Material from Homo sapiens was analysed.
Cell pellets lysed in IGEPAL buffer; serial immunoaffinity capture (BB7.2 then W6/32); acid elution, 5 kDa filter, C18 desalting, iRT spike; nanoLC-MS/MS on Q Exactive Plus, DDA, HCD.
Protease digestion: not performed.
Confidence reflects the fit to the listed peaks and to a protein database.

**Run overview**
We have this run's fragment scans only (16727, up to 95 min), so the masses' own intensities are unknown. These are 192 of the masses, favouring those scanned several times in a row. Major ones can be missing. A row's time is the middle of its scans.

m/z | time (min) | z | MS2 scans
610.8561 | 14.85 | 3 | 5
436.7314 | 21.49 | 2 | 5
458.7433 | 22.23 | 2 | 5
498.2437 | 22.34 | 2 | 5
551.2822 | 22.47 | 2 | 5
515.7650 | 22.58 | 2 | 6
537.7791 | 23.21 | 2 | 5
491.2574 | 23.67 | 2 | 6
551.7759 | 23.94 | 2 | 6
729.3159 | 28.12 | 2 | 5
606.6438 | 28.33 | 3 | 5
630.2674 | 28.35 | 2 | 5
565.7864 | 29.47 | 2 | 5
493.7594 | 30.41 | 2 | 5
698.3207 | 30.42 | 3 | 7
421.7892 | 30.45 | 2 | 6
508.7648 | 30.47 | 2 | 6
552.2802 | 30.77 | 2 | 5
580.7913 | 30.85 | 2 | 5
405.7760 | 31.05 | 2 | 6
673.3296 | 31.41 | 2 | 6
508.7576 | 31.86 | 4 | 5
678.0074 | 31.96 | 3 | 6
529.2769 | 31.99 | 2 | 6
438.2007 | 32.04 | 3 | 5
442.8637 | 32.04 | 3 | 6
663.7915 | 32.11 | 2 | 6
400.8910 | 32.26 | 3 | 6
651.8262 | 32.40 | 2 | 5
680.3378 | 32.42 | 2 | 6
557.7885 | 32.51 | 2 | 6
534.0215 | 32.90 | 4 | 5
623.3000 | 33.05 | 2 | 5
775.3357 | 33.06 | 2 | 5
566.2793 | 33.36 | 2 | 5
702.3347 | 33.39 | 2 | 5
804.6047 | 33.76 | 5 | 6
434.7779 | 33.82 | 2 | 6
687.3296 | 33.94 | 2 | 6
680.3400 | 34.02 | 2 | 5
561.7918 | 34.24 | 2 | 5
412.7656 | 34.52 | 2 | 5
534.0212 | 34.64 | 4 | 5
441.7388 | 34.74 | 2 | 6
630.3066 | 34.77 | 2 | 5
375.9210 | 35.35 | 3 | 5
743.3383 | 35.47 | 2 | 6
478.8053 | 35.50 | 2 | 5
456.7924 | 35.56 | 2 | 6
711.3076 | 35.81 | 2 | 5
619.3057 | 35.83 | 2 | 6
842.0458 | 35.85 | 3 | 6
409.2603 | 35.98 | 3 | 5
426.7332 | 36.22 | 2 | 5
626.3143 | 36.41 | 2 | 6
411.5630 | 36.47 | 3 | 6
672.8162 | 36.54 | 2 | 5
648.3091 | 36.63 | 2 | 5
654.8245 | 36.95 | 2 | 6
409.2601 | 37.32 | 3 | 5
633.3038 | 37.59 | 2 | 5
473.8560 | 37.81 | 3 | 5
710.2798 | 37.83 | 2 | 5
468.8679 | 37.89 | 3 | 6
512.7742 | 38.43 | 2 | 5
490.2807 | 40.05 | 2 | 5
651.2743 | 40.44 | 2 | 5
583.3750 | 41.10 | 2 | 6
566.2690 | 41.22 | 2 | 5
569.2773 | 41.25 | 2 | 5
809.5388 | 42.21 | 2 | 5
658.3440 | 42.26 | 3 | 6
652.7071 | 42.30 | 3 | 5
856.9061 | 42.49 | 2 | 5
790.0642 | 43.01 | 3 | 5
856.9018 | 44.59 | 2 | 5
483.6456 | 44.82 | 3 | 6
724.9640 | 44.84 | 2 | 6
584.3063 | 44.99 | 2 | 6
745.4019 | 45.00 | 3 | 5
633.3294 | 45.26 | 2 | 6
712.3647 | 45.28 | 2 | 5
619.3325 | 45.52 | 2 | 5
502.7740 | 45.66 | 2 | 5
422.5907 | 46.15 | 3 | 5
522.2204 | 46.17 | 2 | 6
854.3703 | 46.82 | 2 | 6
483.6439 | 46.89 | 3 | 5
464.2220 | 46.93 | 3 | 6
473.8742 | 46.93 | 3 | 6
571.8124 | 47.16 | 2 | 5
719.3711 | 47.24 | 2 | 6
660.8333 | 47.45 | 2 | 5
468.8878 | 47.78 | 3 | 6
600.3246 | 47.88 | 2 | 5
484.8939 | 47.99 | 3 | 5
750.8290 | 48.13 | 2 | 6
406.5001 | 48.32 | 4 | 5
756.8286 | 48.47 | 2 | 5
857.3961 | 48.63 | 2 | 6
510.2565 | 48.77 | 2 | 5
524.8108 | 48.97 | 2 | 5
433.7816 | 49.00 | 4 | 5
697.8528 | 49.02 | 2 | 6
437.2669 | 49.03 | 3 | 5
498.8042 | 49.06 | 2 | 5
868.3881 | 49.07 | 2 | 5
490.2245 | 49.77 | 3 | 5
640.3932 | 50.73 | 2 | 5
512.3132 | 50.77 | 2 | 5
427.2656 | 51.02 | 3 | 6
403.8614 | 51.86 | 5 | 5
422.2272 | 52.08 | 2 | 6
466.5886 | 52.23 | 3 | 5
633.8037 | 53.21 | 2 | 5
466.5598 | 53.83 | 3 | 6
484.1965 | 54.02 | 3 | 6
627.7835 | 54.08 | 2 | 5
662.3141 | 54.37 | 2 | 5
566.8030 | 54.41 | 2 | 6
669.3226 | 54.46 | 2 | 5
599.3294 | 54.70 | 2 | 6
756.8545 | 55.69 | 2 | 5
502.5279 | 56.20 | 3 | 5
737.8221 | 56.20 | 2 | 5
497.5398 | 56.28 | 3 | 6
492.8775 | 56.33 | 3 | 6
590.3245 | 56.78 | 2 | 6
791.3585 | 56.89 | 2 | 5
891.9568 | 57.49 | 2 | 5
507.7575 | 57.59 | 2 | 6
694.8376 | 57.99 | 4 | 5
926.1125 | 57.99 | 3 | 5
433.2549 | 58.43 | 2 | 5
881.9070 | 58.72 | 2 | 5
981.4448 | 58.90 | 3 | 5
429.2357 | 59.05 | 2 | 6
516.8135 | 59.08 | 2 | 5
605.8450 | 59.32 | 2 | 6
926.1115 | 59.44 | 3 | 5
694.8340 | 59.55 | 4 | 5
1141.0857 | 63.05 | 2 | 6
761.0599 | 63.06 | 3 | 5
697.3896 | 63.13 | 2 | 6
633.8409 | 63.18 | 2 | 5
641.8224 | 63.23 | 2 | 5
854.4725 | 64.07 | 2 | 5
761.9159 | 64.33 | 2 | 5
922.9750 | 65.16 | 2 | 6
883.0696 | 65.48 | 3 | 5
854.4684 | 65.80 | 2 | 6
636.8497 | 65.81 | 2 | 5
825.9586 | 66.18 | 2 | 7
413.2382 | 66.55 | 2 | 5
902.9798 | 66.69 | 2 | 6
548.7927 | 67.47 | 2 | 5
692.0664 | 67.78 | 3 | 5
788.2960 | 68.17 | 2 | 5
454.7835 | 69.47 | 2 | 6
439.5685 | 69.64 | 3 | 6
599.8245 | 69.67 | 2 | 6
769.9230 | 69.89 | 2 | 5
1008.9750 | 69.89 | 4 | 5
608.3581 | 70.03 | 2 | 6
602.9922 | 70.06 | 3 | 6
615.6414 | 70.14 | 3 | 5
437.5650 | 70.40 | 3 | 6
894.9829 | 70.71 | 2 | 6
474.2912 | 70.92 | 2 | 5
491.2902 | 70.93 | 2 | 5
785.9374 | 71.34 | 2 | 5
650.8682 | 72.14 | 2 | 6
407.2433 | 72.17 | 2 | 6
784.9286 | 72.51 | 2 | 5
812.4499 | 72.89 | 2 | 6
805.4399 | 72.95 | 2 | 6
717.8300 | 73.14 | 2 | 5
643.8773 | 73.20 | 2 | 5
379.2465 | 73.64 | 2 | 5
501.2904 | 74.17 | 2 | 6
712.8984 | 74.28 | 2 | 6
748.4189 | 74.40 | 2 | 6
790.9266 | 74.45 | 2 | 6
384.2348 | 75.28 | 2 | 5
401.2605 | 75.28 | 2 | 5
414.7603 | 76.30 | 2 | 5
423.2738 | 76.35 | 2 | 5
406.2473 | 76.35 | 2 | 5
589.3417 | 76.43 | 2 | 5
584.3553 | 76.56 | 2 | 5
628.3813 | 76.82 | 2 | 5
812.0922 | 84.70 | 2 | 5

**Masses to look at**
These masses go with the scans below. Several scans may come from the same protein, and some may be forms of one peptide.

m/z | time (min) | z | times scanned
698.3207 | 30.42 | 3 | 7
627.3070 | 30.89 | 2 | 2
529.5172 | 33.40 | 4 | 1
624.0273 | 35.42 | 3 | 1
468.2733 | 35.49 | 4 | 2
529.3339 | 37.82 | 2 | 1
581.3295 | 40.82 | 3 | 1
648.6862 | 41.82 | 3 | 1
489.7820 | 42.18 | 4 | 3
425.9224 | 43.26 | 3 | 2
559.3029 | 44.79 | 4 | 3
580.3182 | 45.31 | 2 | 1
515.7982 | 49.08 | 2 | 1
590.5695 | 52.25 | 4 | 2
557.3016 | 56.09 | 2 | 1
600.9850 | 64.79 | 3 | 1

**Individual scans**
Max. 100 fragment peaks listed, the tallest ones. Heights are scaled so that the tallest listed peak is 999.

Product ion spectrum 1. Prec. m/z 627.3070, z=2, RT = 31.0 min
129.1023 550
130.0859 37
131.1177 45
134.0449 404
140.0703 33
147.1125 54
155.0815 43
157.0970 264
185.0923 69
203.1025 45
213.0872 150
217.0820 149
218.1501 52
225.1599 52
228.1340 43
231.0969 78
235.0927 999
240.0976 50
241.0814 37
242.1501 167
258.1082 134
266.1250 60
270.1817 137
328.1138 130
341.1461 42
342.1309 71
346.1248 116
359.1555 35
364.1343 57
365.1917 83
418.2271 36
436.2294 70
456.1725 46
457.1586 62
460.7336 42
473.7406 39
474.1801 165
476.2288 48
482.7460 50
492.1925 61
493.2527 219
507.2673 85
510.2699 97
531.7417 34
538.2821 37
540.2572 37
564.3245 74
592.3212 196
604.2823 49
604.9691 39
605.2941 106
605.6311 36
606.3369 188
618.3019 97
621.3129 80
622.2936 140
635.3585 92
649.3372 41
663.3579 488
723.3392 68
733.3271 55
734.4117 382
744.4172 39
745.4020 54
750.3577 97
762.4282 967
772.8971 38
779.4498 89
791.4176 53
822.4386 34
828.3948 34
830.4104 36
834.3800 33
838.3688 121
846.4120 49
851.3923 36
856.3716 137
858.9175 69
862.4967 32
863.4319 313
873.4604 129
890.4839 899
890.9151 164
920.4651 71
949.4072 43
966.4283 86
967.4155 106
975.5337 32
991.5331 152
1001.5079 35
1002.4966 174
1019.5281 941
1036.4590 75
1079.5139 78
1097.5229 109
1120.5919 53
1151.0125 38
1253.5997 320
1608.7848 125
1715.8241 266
Best candidate: GVLQGHAVQETD (99%)
Source protein: Alpha-1-antiproteinase (SERPINA1, P34955, Bos taurus), a common contaminant
Identified fragments:
- 129.10: a2
- 134.04: y1
- 157.10: b2
- 203.10: internal-ET-CO
- 213.09: internal-ET-H2O
- 217.08: y2-H2O
- 228.13: internal-VQ
- 231.10: internal-ET
- 235.09: y2
- 240.10: internal-QE-H2O
- 242.15: internal-LQ
- 258.11: internal-QE
- 266.13: internal-GHA
- 270.18: b3
- 341.15: internal-QET-H2O
- 346.12: y3-H2O
- 359.16: internal-QET
- 364.13: y3
- 365.19: internal-GHAV
- 436.23: internal-LQGH
- 474.18: y4-H2O
- 492.19: y4
- 510.27: b10²⁺
- 540.26: y10-H2O²⁺
- 564.32: a6
- 592.32: b6
- 618.30: p-H2O²⁺
- 635.36: a7
- 663.36: b7
- 744.42: b8-H2O
- 745.40: b8-NH3
- 762.43: b8
- 838.37: y8-H2O
- 873.46: b9-NH3
- 890.48: b9
- 966.43: y9-H2O
- 967.42: y9-NH3
- 991.53: a10
- 1001.51: b10-H2O
- 1002.50: b10-NH3
- 1019.53: b10
- 1079.51: y10-H2O
- 1097.52: y10

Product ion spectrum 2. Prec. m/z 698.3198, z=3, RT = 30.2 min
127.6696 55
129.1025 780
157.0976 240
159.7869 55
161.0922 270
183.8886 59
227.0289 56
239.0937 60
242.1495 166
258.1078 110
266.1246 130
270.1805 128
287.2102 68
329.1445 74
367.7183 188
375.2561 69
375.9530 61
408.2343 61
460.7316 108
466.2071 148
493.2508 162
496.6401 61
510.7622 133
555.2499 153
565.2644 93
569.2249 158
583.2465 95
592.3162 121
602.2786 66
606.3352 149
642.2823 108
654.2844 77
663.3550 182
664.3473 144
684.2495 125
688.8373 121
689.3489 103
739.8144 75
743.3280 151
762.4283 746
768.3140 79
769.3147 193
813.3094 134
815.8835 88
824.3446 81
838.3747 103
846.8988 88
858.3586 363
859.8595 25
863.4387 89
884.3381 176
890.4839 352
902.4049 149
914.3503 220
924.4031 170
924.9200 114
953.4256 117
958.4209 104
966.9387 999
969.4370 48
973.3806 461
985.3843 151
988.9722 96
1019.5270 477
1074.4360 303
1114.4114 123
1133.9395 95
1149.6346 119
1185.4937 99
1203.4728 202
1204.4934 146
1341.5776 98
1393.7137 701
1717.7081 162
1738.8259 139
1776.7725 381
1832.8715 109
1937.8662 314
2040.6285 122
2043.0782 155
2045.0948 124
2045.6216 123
Against scan 1, this peptide measures about 839.34 Da heavier. Recurring here: that scan's b2, b3, b6, b7, b8, b9 and b10. Shifted by that mass: scan 1's y1 to 973.38 (y9 here), y2 to 1074.44 (y10 here), y3 to 1203.47 (y11 here).
Best candidate: GVLQGHAVQETDDTSHQEAA (99%)
Source protein: Alpha-1-antiproteinase (SERPINA1, P34955, Bos taurus), a common contaminant
Identified fragments:
- 129.10: a2
- 157.10: b2
- 161.09: y2
- 242.15: internal-LQ
- 258.11: internal-QE
- 266.12: internal-HQ
- 270.18: b3
- 329.14: internal-QEA
- 555.25: y5
- 592.32: b6
- 642.28: y6
- 663.36: b7
- 743.33: y7
- 762.43: b8
- 838.37: b16²⁺
- 858.36: y8
- 890.48: b9
- 902.40: b17²⁺
- 958.42: b18-NH3²⁺
- 966.94: b18²⁺
- 973.38: y9
- 1019.53: b10
- 1074.44: y10
- 1203.47: y11

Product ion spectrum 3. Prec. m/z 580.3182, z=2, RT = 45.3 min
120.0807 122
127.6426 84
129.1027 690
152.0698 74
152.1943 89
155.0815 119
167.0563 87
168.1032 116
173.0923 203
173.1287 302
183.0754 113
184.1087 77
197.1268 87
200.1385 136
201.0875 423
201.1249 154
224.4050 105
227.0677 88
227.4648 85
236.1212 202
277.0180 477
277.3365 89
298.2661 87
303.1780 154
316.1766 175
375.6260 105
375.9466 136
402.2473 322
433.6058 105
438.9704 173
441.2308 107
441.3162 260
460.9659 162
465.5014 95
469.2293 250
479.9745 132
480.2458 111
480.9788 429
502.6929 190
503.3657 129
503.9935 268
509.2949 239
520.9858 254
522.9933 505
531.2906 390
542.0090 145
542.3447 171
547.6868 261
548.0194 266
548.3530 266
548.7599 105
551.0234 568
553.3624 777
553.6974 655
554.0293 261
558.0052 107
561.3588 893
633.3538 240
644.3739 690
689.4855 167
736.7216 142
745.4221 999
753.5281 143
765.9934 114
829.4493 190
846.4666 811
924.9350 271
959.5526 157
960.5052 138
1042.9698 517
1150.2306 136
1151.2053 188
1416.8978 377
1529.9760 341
Best candidate: EALTTLEVAGR (99%)
Source protein: Ubiquitin-like FUBI-ribosomal protein eS30 fusion protein (FAU, P62861)
Identified fragments:
- 173.09: a2
- 183.08: b2-H2O
- 201.09: b2
- 303.18: y3
- 402.25: y4
- 531.29: y5
- 644.37: y6
- 745.42: y7
- 829.45: y8-NH3
- 846.47: y8
- 959.55: y9

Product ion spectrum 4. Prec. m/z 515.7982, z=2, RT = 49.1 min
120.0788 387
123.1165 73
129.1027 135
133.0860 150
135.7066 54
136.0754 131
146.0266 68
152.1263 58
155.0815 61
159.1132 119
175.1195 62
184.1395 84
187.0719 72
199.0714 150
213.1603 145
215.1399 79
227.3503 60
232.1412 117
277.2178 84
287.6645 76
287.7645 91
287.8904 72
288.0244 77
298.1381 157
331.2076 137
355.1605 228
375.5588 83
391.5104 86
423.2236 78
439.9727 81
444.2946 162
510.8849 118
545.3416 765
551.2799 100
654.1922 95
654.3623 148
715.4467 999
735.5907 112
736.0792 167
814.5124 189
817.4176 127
Best candidate: ESVGLTLVGR (99%)
Source protein: Probable phospholipid-transporting ATPase IIA (ATP9A, O75110)
Identified fragments:
- 175.12: y1
- 199.07: b2-H2O
- 213.16: internal-LV
- 215.14: internal-LT
- 232.14: y2
- 298.14: b3-H2O
- 331.21: y3
- 355.16: b4-H2O
- 444.29: y4
- 545.34: y5
- 715.45: y7
- 814.51: y8

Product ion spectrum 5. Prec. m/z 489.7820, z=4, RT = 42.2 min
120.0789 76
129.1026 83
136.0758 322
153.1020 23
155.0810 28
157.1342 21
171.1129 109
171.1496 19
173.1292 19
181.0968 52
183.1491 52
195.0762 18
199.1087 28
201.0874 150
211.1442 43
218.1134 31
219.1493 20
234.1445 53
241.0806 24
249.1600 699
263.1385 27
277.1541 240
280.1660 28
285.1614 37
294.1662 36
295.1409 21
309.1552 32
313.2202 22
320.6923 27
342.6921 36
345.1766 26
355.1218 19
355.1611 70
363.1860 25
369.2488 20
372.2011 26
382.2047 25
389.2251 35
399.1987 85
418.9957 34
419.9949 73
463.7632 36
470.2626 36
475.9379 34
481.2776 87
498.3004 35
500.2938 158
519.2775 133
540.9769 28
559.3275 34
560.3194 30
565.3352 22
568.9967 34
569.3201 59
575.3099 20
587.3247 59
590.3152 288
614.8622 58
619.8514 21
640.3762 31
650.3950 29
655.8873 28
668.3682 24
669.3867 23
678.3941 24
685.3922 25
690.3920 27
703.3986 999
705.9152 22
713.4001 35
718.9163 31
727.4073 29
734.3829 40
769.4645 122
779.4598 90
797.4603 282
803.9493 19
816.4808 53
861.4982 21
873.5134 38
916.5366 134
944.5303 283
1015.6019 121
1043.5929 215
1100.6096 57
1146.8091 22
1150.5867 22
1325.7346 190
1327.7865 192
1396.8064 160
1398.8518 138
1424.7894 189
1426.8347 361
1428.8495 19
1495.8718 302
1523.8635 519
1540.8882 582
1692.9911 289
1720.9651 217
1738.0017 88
Best candidate: RNTKSPLFVGKVVNPTQA (99%)
Source protein: Alpha-1-antiproteinase (SERPINA1, P34955, Bos taurus), a common contaminant
Identified fragments:
- 120.08: imm. F
- 201.09: y2-NH3
- 218.11: y2
- 285.16: b5-H2O²⁺
- 294.17: b5²⁺
- 342.69: b6²⁺
- 372.20: b3
- 463.76: b8-H2O²⁺
- 500.29: b4
- 559.33: a5
- 569.32: b5-H2O
- 587.32: b5
- 614.86: b11²⁺
- 655.89: b12-NH3²⁺
- 685.39: y13²⁺
- 769.46: a7
- 779.46: b7-H2O
- 797.46: b7
- 861.50: b16-NH3²⁺
- 916.54: a8
- 944.53: b8
- 1015.60: a9
- 1043.59: b9
- 1100.61: b10
- 1327.79: b12
- 1398.85: a13
- 1426.83: b13
- 1523.86: b14-NH3
- 1540.89: b14
- 1720.97: b16-H2O

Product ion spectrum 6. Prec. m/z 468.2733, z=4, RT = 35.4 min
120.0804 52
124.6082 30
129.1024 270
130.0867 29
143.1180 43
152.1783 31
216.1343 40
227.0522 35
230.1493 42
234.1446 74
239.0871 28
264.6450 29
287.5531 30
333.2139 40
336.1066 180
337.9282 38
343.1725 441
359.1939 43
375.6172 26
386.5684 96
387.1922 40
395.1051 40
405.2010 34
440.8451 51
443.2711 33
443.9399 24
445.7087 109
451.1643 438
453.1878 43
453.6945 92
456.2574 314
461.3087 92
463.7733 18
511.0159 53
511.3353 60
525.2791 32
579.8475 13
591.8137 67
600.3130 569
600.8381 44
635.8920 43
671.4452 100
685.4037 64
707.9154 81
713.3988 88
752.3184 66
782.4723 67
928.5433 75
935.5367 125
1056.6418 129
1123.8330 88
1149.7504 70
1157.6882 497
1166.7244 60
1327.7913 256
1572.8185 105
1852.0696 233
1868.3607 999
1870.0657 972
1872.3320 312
Best candidate: RADLSGITKEQPLKVSK (99%)
Source protein: Alpha-1-antiproteinase (SERPINA1, P34955, Bos taurus), a common contaminant
Identified fragments:
- 129.10: y1-H2O
- 130.09: y1-NH3
- 216.13: y2-H2O
- 234.14: y2
- 333.21: y3
- 343.17: b3
- 359.19: internal-TKE
- 386.57: y10³⁺
- 443.27: y12³⁺
- 456.26: b4
- 461.31: y4
- 463.77: p-H2O⁴⁺
- 525.28: b5-H2O
- 591.81: b11-NH3²⁺
- 600.31: b6
- 635.89: y11²⁺
- 671.45: y6
- 685.40: a7
- 707.92: y13²⁺
- 713.40: b7
- 782.47: y7-NH3
- 928.54: y8
- 935.54: p²⁺
- 1056.64: y9
- 1157.69: y10
- 1327.79: y12
- 1870.07: p

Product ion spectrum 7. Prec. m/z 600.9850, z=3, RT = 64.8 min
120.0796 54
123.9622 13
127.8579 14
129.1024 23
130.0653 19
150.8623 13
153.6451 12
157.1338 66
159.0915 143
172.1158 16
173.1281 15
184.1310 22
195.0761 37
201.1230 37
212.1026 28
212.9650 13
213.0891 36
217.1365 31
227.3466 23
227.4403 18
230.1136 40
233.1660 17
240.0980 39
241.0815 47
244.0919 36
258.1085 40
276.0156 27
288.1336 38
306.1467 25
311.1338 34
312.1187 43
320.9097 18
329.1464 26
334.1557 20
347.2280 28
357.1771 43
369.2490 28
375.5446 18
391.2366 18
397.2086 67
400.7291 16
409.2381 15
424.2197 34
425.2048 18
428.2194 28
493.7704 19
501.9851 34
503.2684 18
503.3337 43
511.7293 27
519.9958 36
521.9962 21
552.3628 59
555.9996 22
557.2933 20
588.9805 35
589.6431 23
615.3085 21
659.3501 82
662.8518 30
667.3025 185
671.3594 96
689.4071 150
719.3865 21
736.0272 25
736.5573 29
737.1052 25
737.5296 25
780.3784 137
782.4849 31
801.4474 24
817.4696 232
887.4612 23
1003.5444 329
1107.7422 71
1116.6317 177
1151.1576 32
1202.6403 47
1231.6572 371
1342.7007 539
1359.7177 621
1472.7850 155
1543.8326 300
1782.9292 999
Best candidate: QEAIQDLWQWRKSL (99%)
Source protein: Nucleophosmin (NPM1, P06748)
Identified fragments:
- 159.09: imm. W
- 201.12: y2-H2O
- 230.11: a2
- 240.10: b2-H2O
- 241.08: b2-NH3
- 244.09: internal-QD
- 258.11: b2
- 311.13: b3-H2O
- 312.12: b3-NH3
- 329.15: b3
- 347.23: y3
- 357.18: internal-IQD
- 400.73: y6-NH3²⁺
- 409.24: y6²⁺
- 424.22: b4-H2O
- 425.20: b4-NH3
- 493.77: y7-NH3²⁺
- 503.33: y4
- 667.30: b6-H2O
- 671.36: y10-H2O²⁺
- 689.41: y5
- 780.38: b7-H2O
- 817.47: y6
- 1003.54: y7
- 1116.63: y8
- 1231.66: y9
- 1342.70: y10-NH3
- 1359.72: y10
- 1472.79: y11
- 1543.83: y12

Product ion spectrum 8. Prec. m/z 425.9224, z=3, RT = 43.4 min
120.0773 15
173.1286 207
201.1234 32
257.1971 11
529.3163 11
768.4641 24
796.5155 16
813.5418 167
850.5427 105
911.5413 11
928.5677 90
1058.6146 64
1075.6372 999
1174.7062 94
Best candidate: TVFDAKRLIGR (90%)
Source protein: Heat shock cognate 71 kDa protein (HSPA8, P11142) (or a close relative)
Identified fragments:
- 173.13: a2
- 201.12: b2
- 529.32: y9-H2O²⁺
- 796.52: y7-NH3
- 813.54: y7
- 911.54: y8-NH3
- 928.57: y8
- 1058.61: y9-NH3
- 1075.64: y9
- 1174.71: y10

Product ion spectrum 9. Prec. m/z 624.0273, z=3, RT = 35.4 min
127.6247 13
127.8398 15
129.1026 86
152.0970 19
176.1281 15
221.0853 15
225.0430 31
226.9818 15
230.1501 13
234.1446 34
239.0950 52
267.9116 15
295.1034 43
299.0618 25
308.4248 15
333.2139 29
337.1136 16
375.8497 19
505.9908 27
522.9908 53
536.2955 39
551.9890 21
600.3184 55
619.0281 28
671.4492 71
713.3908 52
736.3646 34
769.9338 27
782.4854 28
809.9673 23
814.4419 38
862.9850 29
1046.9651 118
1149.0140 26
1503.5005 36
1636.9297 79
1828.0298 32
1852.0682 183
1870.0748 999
The same neutral mass as scan 6, in a different charge state and at about the same time. Recurring here: that scan's b6, b7, y2, y3 and y6.
Best candidate: RADLSGITKEQPLKVSK (90%)
Source protein: Alpha-1-antiproteinase (SERPINA1, P34955, Bos taurus), a common contaminant
Identified fragments:
- 129.10: y1-H2O
- 234.14: y2
- 333.21: y3
- 536.30: b10²⁺
- 600.32: b6
- 671.45: y6
- 713.39: b7
- 782.49: y7-NH3
- 809.97: b15-H2O²⁺
- 814.44: b8
- 1636.93: b15
- 1870.07: p

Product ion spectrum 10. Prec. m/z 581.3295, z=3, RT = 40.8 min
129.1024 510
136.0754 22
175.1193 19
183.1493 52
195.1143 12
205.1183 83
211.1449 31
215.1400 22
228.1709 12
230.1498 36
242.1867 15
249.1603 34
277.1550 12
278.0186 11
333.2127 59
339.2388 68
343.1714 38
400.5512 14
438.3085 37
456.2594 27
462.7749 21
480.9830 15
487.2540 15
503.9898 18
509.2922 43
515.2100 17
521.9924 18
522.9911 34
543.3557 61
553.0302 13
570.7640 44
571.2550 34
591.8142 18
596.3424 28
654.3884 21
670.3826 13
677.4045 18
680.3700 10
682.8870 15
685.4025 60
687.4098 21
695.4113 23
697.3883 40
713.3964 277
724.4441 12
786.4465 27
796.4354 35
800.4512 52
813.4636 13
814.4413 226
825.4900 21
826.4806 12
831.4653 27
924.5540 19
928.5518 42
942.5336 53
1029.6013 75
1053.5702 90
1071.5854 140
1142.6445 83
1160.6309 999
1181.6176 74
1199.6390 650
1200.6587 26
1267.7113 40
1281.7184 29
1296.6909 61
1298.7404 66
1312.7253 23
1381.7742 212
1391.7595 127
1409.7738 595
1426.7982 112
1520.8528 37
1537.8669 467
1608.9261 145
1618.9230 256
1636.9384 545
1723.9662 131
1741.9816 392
Against scan 9, the neutral mass is about 128.09 Da lighter. Recurring here: scan 9's b7, b8 and b15. Shifted by that mass: that scan's y3 to 205.12 (y2 here), y6 to 543.36 (y5 here).
Best candidate: RADLSGITKEQPLKVS (99%)
Source protein: Alpha-1-antiproteinase (SERPINA1, P34955, Bos taurus), a common contaminant
Identified fragments:
- 183.15: internal-PL-CO
- 205.12: y2
- 211.14: internal-PL
- 215.14: y4-NH3²⁺
- 228.17: internal-KV
- 230.15: internal-TK
- 242.19: internal-LK
- 333.21: y3
- 339.24: internal-PLK
- 343.17: b3
- 438.31: internal-PLKV
- 456.26: b4
- 487.25: internal-TKEQ
- 543.36: y5
- 591.81: b11-NH3²⁺
- 654.39: y6-NH3
- 685.40: a7
- 713.40: b7
- 786.45: a8
- 796.44: b8-H2O
- 800.45: y7
- 814.44: b8
- 928.55: y8
- 942.53: b9
- 1029.60: y9
- 1053.57: b10-H2O
- 1071.59: b10
- 1181.62: b11-H2O
- 1199.64: b11
- 1296.69: b12
- 1381.77: a13
- 1391.76: b13-H2O
- 1409.77: b13
- 1520.85: b14-NH3
- 1537.87: b14
- 1618.92: b15-H2O
- 1636.94: b15
- 1741.98: p

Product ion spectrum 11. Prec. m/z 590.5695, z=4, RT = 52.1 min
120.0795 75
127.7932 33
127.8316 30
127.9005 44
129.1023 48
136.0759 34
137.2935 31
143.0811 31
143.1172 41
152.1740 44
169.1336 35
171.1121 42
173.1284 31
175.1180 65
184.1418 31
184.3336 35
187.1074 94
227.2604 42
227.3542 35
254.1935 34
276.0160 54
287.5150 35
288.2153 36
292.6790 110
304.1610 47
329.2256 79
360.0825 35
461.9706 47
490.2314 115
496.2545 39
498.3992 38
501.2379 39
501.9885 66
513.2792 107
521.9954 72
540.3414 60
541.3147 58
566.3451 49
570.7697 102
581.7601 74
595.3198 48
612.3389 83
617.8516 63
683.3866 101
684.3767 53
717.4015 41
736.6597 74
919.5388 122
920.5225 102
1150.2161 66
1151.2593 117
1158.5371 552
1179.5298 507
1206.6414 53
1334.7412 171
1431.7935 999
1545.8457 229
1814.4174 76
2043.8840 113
Best candidate: AAKNQVAMNPTNTVFDAKRLIG (90%)
Source protein: Heat shock cognate 71 kDa protein (HSPA8, P11142)
Identified fragments:
- 120.08: imm. F
- 143.08: b2
- 171.11: y2-H2O
- 329.23: y6²⁺
- 496.25: b5-NH3
- 513.28: b5
- 595.32: b6-NH3
- 612.34: b6
- 683.39: b7
- 919.54: y8
- 1334.74: y12
- 1431.79: y13
- 1545.85: y14

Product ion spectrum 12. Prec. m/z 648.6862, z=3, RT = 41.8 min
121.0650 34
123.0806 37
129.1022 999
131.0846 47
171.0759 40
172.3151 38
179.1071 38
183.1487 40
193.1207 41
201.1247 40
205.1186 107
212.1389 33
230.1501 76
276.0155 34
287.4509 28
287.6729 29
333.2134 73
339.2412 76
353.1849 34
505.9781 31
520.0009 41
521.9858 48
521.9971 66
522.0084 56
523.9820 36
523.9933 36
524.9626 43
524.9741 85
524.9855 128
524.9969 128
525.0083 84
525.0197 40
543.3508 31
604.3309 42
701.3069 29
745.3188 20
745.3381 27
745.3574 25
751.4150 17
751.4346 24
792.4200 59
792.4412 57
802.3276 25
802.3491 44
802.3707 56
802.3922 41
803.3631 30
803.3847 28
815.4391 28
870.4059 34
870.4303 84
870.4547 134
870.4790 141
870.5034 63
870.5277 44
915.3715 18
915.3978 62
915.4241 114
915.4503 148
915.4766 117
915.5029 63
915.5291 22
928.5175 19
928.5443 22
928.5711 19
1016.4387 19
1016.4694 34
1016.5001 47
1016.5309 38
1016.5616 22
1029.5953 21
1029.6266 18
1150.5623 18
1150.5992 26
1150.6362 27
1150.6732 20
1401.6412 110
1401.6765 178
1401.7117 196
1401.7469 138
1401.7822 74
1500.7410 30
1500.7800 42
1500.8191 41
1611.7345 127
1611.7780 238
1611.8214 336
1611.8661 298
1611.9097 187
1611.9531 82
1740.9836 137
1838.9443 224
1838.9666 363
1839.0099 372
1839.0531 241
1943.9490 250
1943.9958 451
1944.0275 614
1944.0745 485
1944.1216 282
Relative to scan 10, this peptide measures about 202.07 Da heavier. Shared peaks include that scan's y2, y3, y5, y8 and y9. Moved by the same mass: that scan's b7 to 915.45 (b9 here), b8 to 1016.50 (b10 here), b11 to 1401.71 (b13 here), b13 to 1611.82 (b15 here), b15 to 1839.01 (b17 here).
Best candidate: SDRADLSGITKEQPLKVS (90%)
Source protein: Alpha-1-antiproteinase (SERPINA1, P34955, Bos taurus), a common contaminant
Identified fragments:
- 205.12: y2
- 333.21: y3
- 543.35: y5
- 745.34: b7
- 802.37: b8
- 870.48: b16²⁺
- 915.45: b9
- 928.54: y8
- 1016.50: b10
- 1029.60: y9
- 1401.71: b13
- 1611.82: b15
- 1839.01: b17

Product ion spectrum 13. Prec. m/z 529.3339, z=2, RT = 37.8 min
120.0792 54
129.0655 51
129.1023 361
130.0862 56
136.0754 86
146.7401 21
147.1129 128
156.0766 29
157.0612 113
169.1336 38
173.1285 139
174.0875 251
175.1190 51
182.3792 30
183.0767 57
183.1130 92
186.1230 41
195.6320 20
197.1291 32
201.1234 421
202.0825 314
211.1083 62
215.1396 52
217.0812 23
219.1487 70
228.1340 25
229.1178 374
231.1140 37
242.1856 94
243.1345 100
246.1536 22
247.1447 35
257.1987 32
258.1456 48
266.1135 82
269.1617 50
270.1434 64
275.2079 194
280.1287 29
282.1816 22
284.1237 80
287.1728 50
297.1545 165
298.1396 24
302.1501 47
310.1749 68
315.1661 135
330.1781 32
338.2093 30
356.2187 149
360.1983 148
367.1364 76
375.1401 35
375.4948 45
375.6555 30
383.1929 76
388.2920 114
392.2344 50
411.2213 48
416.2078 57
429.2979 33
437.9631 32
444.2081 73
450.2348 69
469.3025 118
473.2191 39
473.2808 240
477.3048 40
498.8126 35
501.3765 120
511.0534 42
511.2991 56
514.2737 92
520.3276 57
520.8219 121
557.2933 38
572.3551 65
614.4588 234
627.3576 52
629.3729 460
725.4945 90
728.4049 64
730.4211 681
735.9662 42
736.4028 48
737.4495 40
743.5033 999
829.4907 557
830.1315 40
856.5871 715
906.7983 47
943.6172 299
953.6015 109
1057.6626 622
Best candidate: NSIEIIIKK (99%)
Source protein: Adhesion G-protein coupled receptor V1 (ADGRV1, Q8WXG9)
Identified fragments:
- 129.10: y1-H2O
- 130.09: y1-NH3
- 147.11: y1
- 174.09: a2
- 202.08: b2
- 257.20: y2-H2O
- 275.21: y2
- 287.17: a3
- 297.15: b3-H2O
- 298.14: b3-NH3
- 315.17: b3
- 338.21: internal-IEI-H2O
- 356.22: internal-IEI
- 388.29: y3
- 444.21: b4
- 469.30: internal-IEII
- 501.38: y4
- 520.33: p-H2O²⁺
- 520.82: p-NH3²⁺
- 557.29: b5
- 614.46: y5
- 725.49: y6-H2O
- 743.50: y6
- 856.59: y7
- 943.62: y8
- 1057.66: p

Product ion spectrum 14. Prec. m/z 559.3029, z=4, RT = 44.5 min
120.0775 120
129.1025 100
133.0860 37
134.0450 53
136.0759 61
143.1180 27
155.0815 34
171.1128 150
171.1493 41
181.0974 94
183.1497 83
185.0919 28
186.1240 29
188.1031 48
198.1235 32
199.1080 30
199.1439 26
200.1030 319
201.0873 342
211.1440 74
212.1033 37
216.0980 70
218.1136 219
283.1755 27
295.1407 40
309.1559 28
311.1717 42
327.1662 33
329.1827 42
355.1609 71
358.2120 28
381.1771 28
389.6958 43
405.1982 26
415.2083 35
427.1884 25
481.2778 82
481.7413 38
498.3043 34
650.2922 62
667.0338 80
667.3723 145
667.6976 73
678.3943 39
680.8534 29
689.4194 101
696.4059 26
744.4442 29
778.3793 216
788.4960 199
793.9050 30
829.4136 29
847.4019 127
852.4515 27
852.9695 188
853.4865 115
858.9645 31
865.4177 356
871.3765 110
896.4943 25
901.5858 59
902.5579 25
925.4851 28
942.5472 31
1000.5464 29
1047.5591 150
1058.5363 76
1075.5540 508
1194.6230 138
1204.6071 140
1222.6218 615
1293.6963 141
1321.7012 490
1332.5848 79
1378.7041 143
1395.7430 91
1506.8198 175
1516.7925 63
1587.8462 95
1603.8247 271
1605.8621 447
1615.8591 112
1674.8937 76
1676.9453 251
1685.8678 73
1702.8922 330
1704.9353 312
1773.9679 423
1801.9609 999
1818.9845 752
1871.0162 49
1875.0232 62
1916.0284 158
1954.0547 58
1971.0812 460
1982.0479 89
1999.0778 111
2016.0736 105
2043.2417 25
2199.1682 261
Compared with scan 5, the neutral mass is about 278.08 Da heavier. The peaks in common include that scan's y2. Shifted by that mass, divided by the ion's charge: that scan's b3 to 650.29 (b5 here), b4 to 778.38 (b6 here), b5 to 865.42 (b7 here), b6²⁺ to 481.74 (b8²⁺ here), b7 to 1075.55 (b9 here).
Best candidate: YDRNTKSPLFVGKVVNPTQA (99%)
Source protein: Alpha-1-antiproteinase (SERPINA1, P34955, Bos taurus), a common contaminant
Identified fragments:
- 136.08: imm. Y
- 171.11: internal-PT-CO
- 171.15: internal-VV-CO
- 181.10: internal-PT-H2O
- 183.15: internal-PL-CO
- 185.09: internal-SP
- 186.12: internal-GK
- 188.10: internal-NT-CO
- 199.11: internal-PT
- 199.14: internal-VV
- 200.10: y2-H2O
- 201.09: y2-NH3
- 211.14: internal-PL
- 212.10: internal-NP
- 216.10: internal-NT
- 218.11: y2
- 309.16: internal-PTQ-H2O
- 311.17: internal-VNP
- 327.17: internal-PTQ
- 358.21: internal-PLF
- 381.18: b6-NH3²⁺
- 389.70: b6²⁺
- 481.74: b8²⁺
- 650.29: b5
- 680.85: b12-H2O²⁺
- 778.38: b6
- 847.40: b7-H2O
- 852.97: b15²⁺
- 865.42: b7
- 896.49: y9-NH3
- 1000.55: b18-NH3²⁺
- 1047.56: a9
- 1058.54: b9-NH3
- 1075.55: b9
- 1194.62: a10
- 1204.61: b10-H2O
- 1222.62: b10
- 1293.70: a11
- 1321.70: b11
- 1378.70: b12
- 1506.82: b13
- 1587.85: b14-H2O
- 1605.86: b14
- 1676.95: a15
- 1704.94: b15
- 1801.96: b16-NH3
- 1818.98: b16
- 1916.03: b17
- 1999.08: b18-H2O

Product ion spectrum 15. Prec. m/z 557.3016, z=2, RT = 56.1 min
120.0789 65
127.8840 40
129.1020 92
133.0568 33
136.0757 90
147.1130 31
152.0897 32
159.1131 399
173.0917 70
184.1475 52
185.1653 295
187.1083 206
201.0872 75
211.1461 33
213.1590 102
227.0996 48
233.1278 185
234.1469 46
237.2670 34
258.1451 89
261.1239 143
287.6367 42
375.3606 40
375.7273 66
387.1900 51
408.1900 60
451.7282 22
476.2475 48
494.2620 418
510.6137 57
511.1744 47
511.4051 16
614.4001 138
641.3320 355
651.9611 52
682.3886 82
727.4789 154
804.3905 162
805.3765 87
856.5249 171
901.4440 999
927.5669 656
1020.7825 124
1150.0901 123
Best candidate: VIPYFPYSK (99%)
Source protein: Phosphoribosyl pyrophosphate synthase-associated protein 1 (PRPSAP1, Q14558) (or a close relative)
Identified fragments:
- 120.08: imm. F
- 129.10: y1-H2O
- 136.08: imm. Y
- 147.11: y1
- 185.17: a2
- 211.15: internal-IP
- 213.16: b2
- 233.13: internal-PY-CO
- 234.15: y2
- 261.12: internal-PY
- 408.19: internal-PYF
- 476.25: y4-H2O
- 494.26: y4
- 641.33: y5
- 804.39: y6
- 901.44: y7

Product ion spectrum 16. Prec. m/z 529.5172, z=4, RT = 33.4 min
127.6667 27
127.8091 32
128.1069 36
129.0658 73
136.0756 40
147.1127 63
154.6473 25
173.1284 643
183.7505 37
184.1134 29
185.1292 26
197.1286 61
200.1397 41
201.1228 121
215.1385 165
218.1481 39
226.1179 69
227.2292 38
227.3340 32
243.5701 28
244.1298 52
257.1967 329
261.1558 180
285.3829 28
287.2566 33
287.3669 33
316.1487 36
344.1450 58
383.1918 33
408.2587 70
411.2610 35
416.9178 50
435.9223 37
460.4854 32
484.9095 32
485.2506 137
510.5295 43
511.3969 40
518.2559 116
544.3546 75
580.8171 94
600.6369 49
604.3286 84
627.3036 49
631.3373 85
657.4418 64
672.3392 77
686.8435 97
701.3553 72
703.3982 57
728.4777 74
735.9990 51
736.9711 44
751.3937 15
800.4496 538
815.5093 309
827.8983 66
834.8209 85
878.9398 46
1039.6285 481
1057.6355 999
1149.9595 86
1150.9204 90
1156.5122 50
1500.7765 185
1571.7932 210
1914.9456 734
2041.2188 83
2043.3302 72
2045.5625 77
Best candidate: no confident match

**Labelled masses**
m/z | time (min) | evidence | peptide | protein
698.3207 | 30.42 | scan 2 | GVLQGHAVQETDDTSHQEAA | SERPINA1 of Bos taurus, a contaminant
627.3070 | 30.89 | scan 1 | GVLQGHAVQETD | SERPINA1 of Bos taurus, a contaminant
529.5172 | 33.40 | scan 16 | not assigned | -
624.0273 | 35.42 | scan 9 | RADLSGITKEQPLKVSK | SERPINA1 of Bos taurus, a contaminant
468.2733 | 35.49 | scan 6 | RADLSGITKEQPLKVSK | SERPINA1 of Bos taurus, a contaminant
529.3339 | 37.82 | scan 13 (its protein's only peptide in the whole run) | NSIEIIIKK | ADGRV1 (rests on one peptide)
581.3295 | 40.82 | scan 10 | RADLSGITKEQPLKVS | SERPINA1 of Bos taurus, a contaminant
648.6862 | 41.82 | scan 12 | SDRADLSGITKEQPLKVS | SERPINA1 of Bos taurus, a contaminant
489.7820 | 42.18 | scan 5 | RNTKSPLFVGKVVNPTQA | SERPINA1 of Bos taurus, a contaminant
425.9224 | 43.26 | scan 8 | TVFDAKRLIGR | HSPA8 (or a close relative)
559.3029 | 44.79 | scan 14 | YDRNTKSPLFVGKVVNPTQA | SERPINA1 of Bos taurus, a contaminant
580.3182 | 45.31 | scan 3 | EALTTLEVAGR | FAU
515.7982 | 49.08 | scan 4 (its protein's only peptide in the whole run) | ESVGLTLVGR | ATP9A (rests on one peptide)
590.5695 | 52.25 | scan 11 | AAKNQVAMNPTNTVFDAKRLIG | HSPA8
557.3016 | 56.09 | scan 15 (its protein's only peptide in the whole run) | VIPYFPYSK | PRPSAP1 (or a close relative) (rests on one peptide)
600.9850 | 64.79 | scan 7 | QEAIQDLWQWRKSL | NPM1

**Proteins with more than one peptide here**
- Scans 1, 2, 5, 6, 9, 10, 12 and 14: 7 peptides of Alpha-1-antiproteinase (SERPINA1, P34955, Bos taurus), a common contaminant. These scans cover residues 25-44, 335-353 and 397-416 of its 416 residues.
- Scans 8 and 11: 2 peptides of Heat shock cognate 71 kDa protein (HSPA8, P11142). These scans cover residues 54-76 of its 646 residues. 1 of the peptides could also come from a close relative.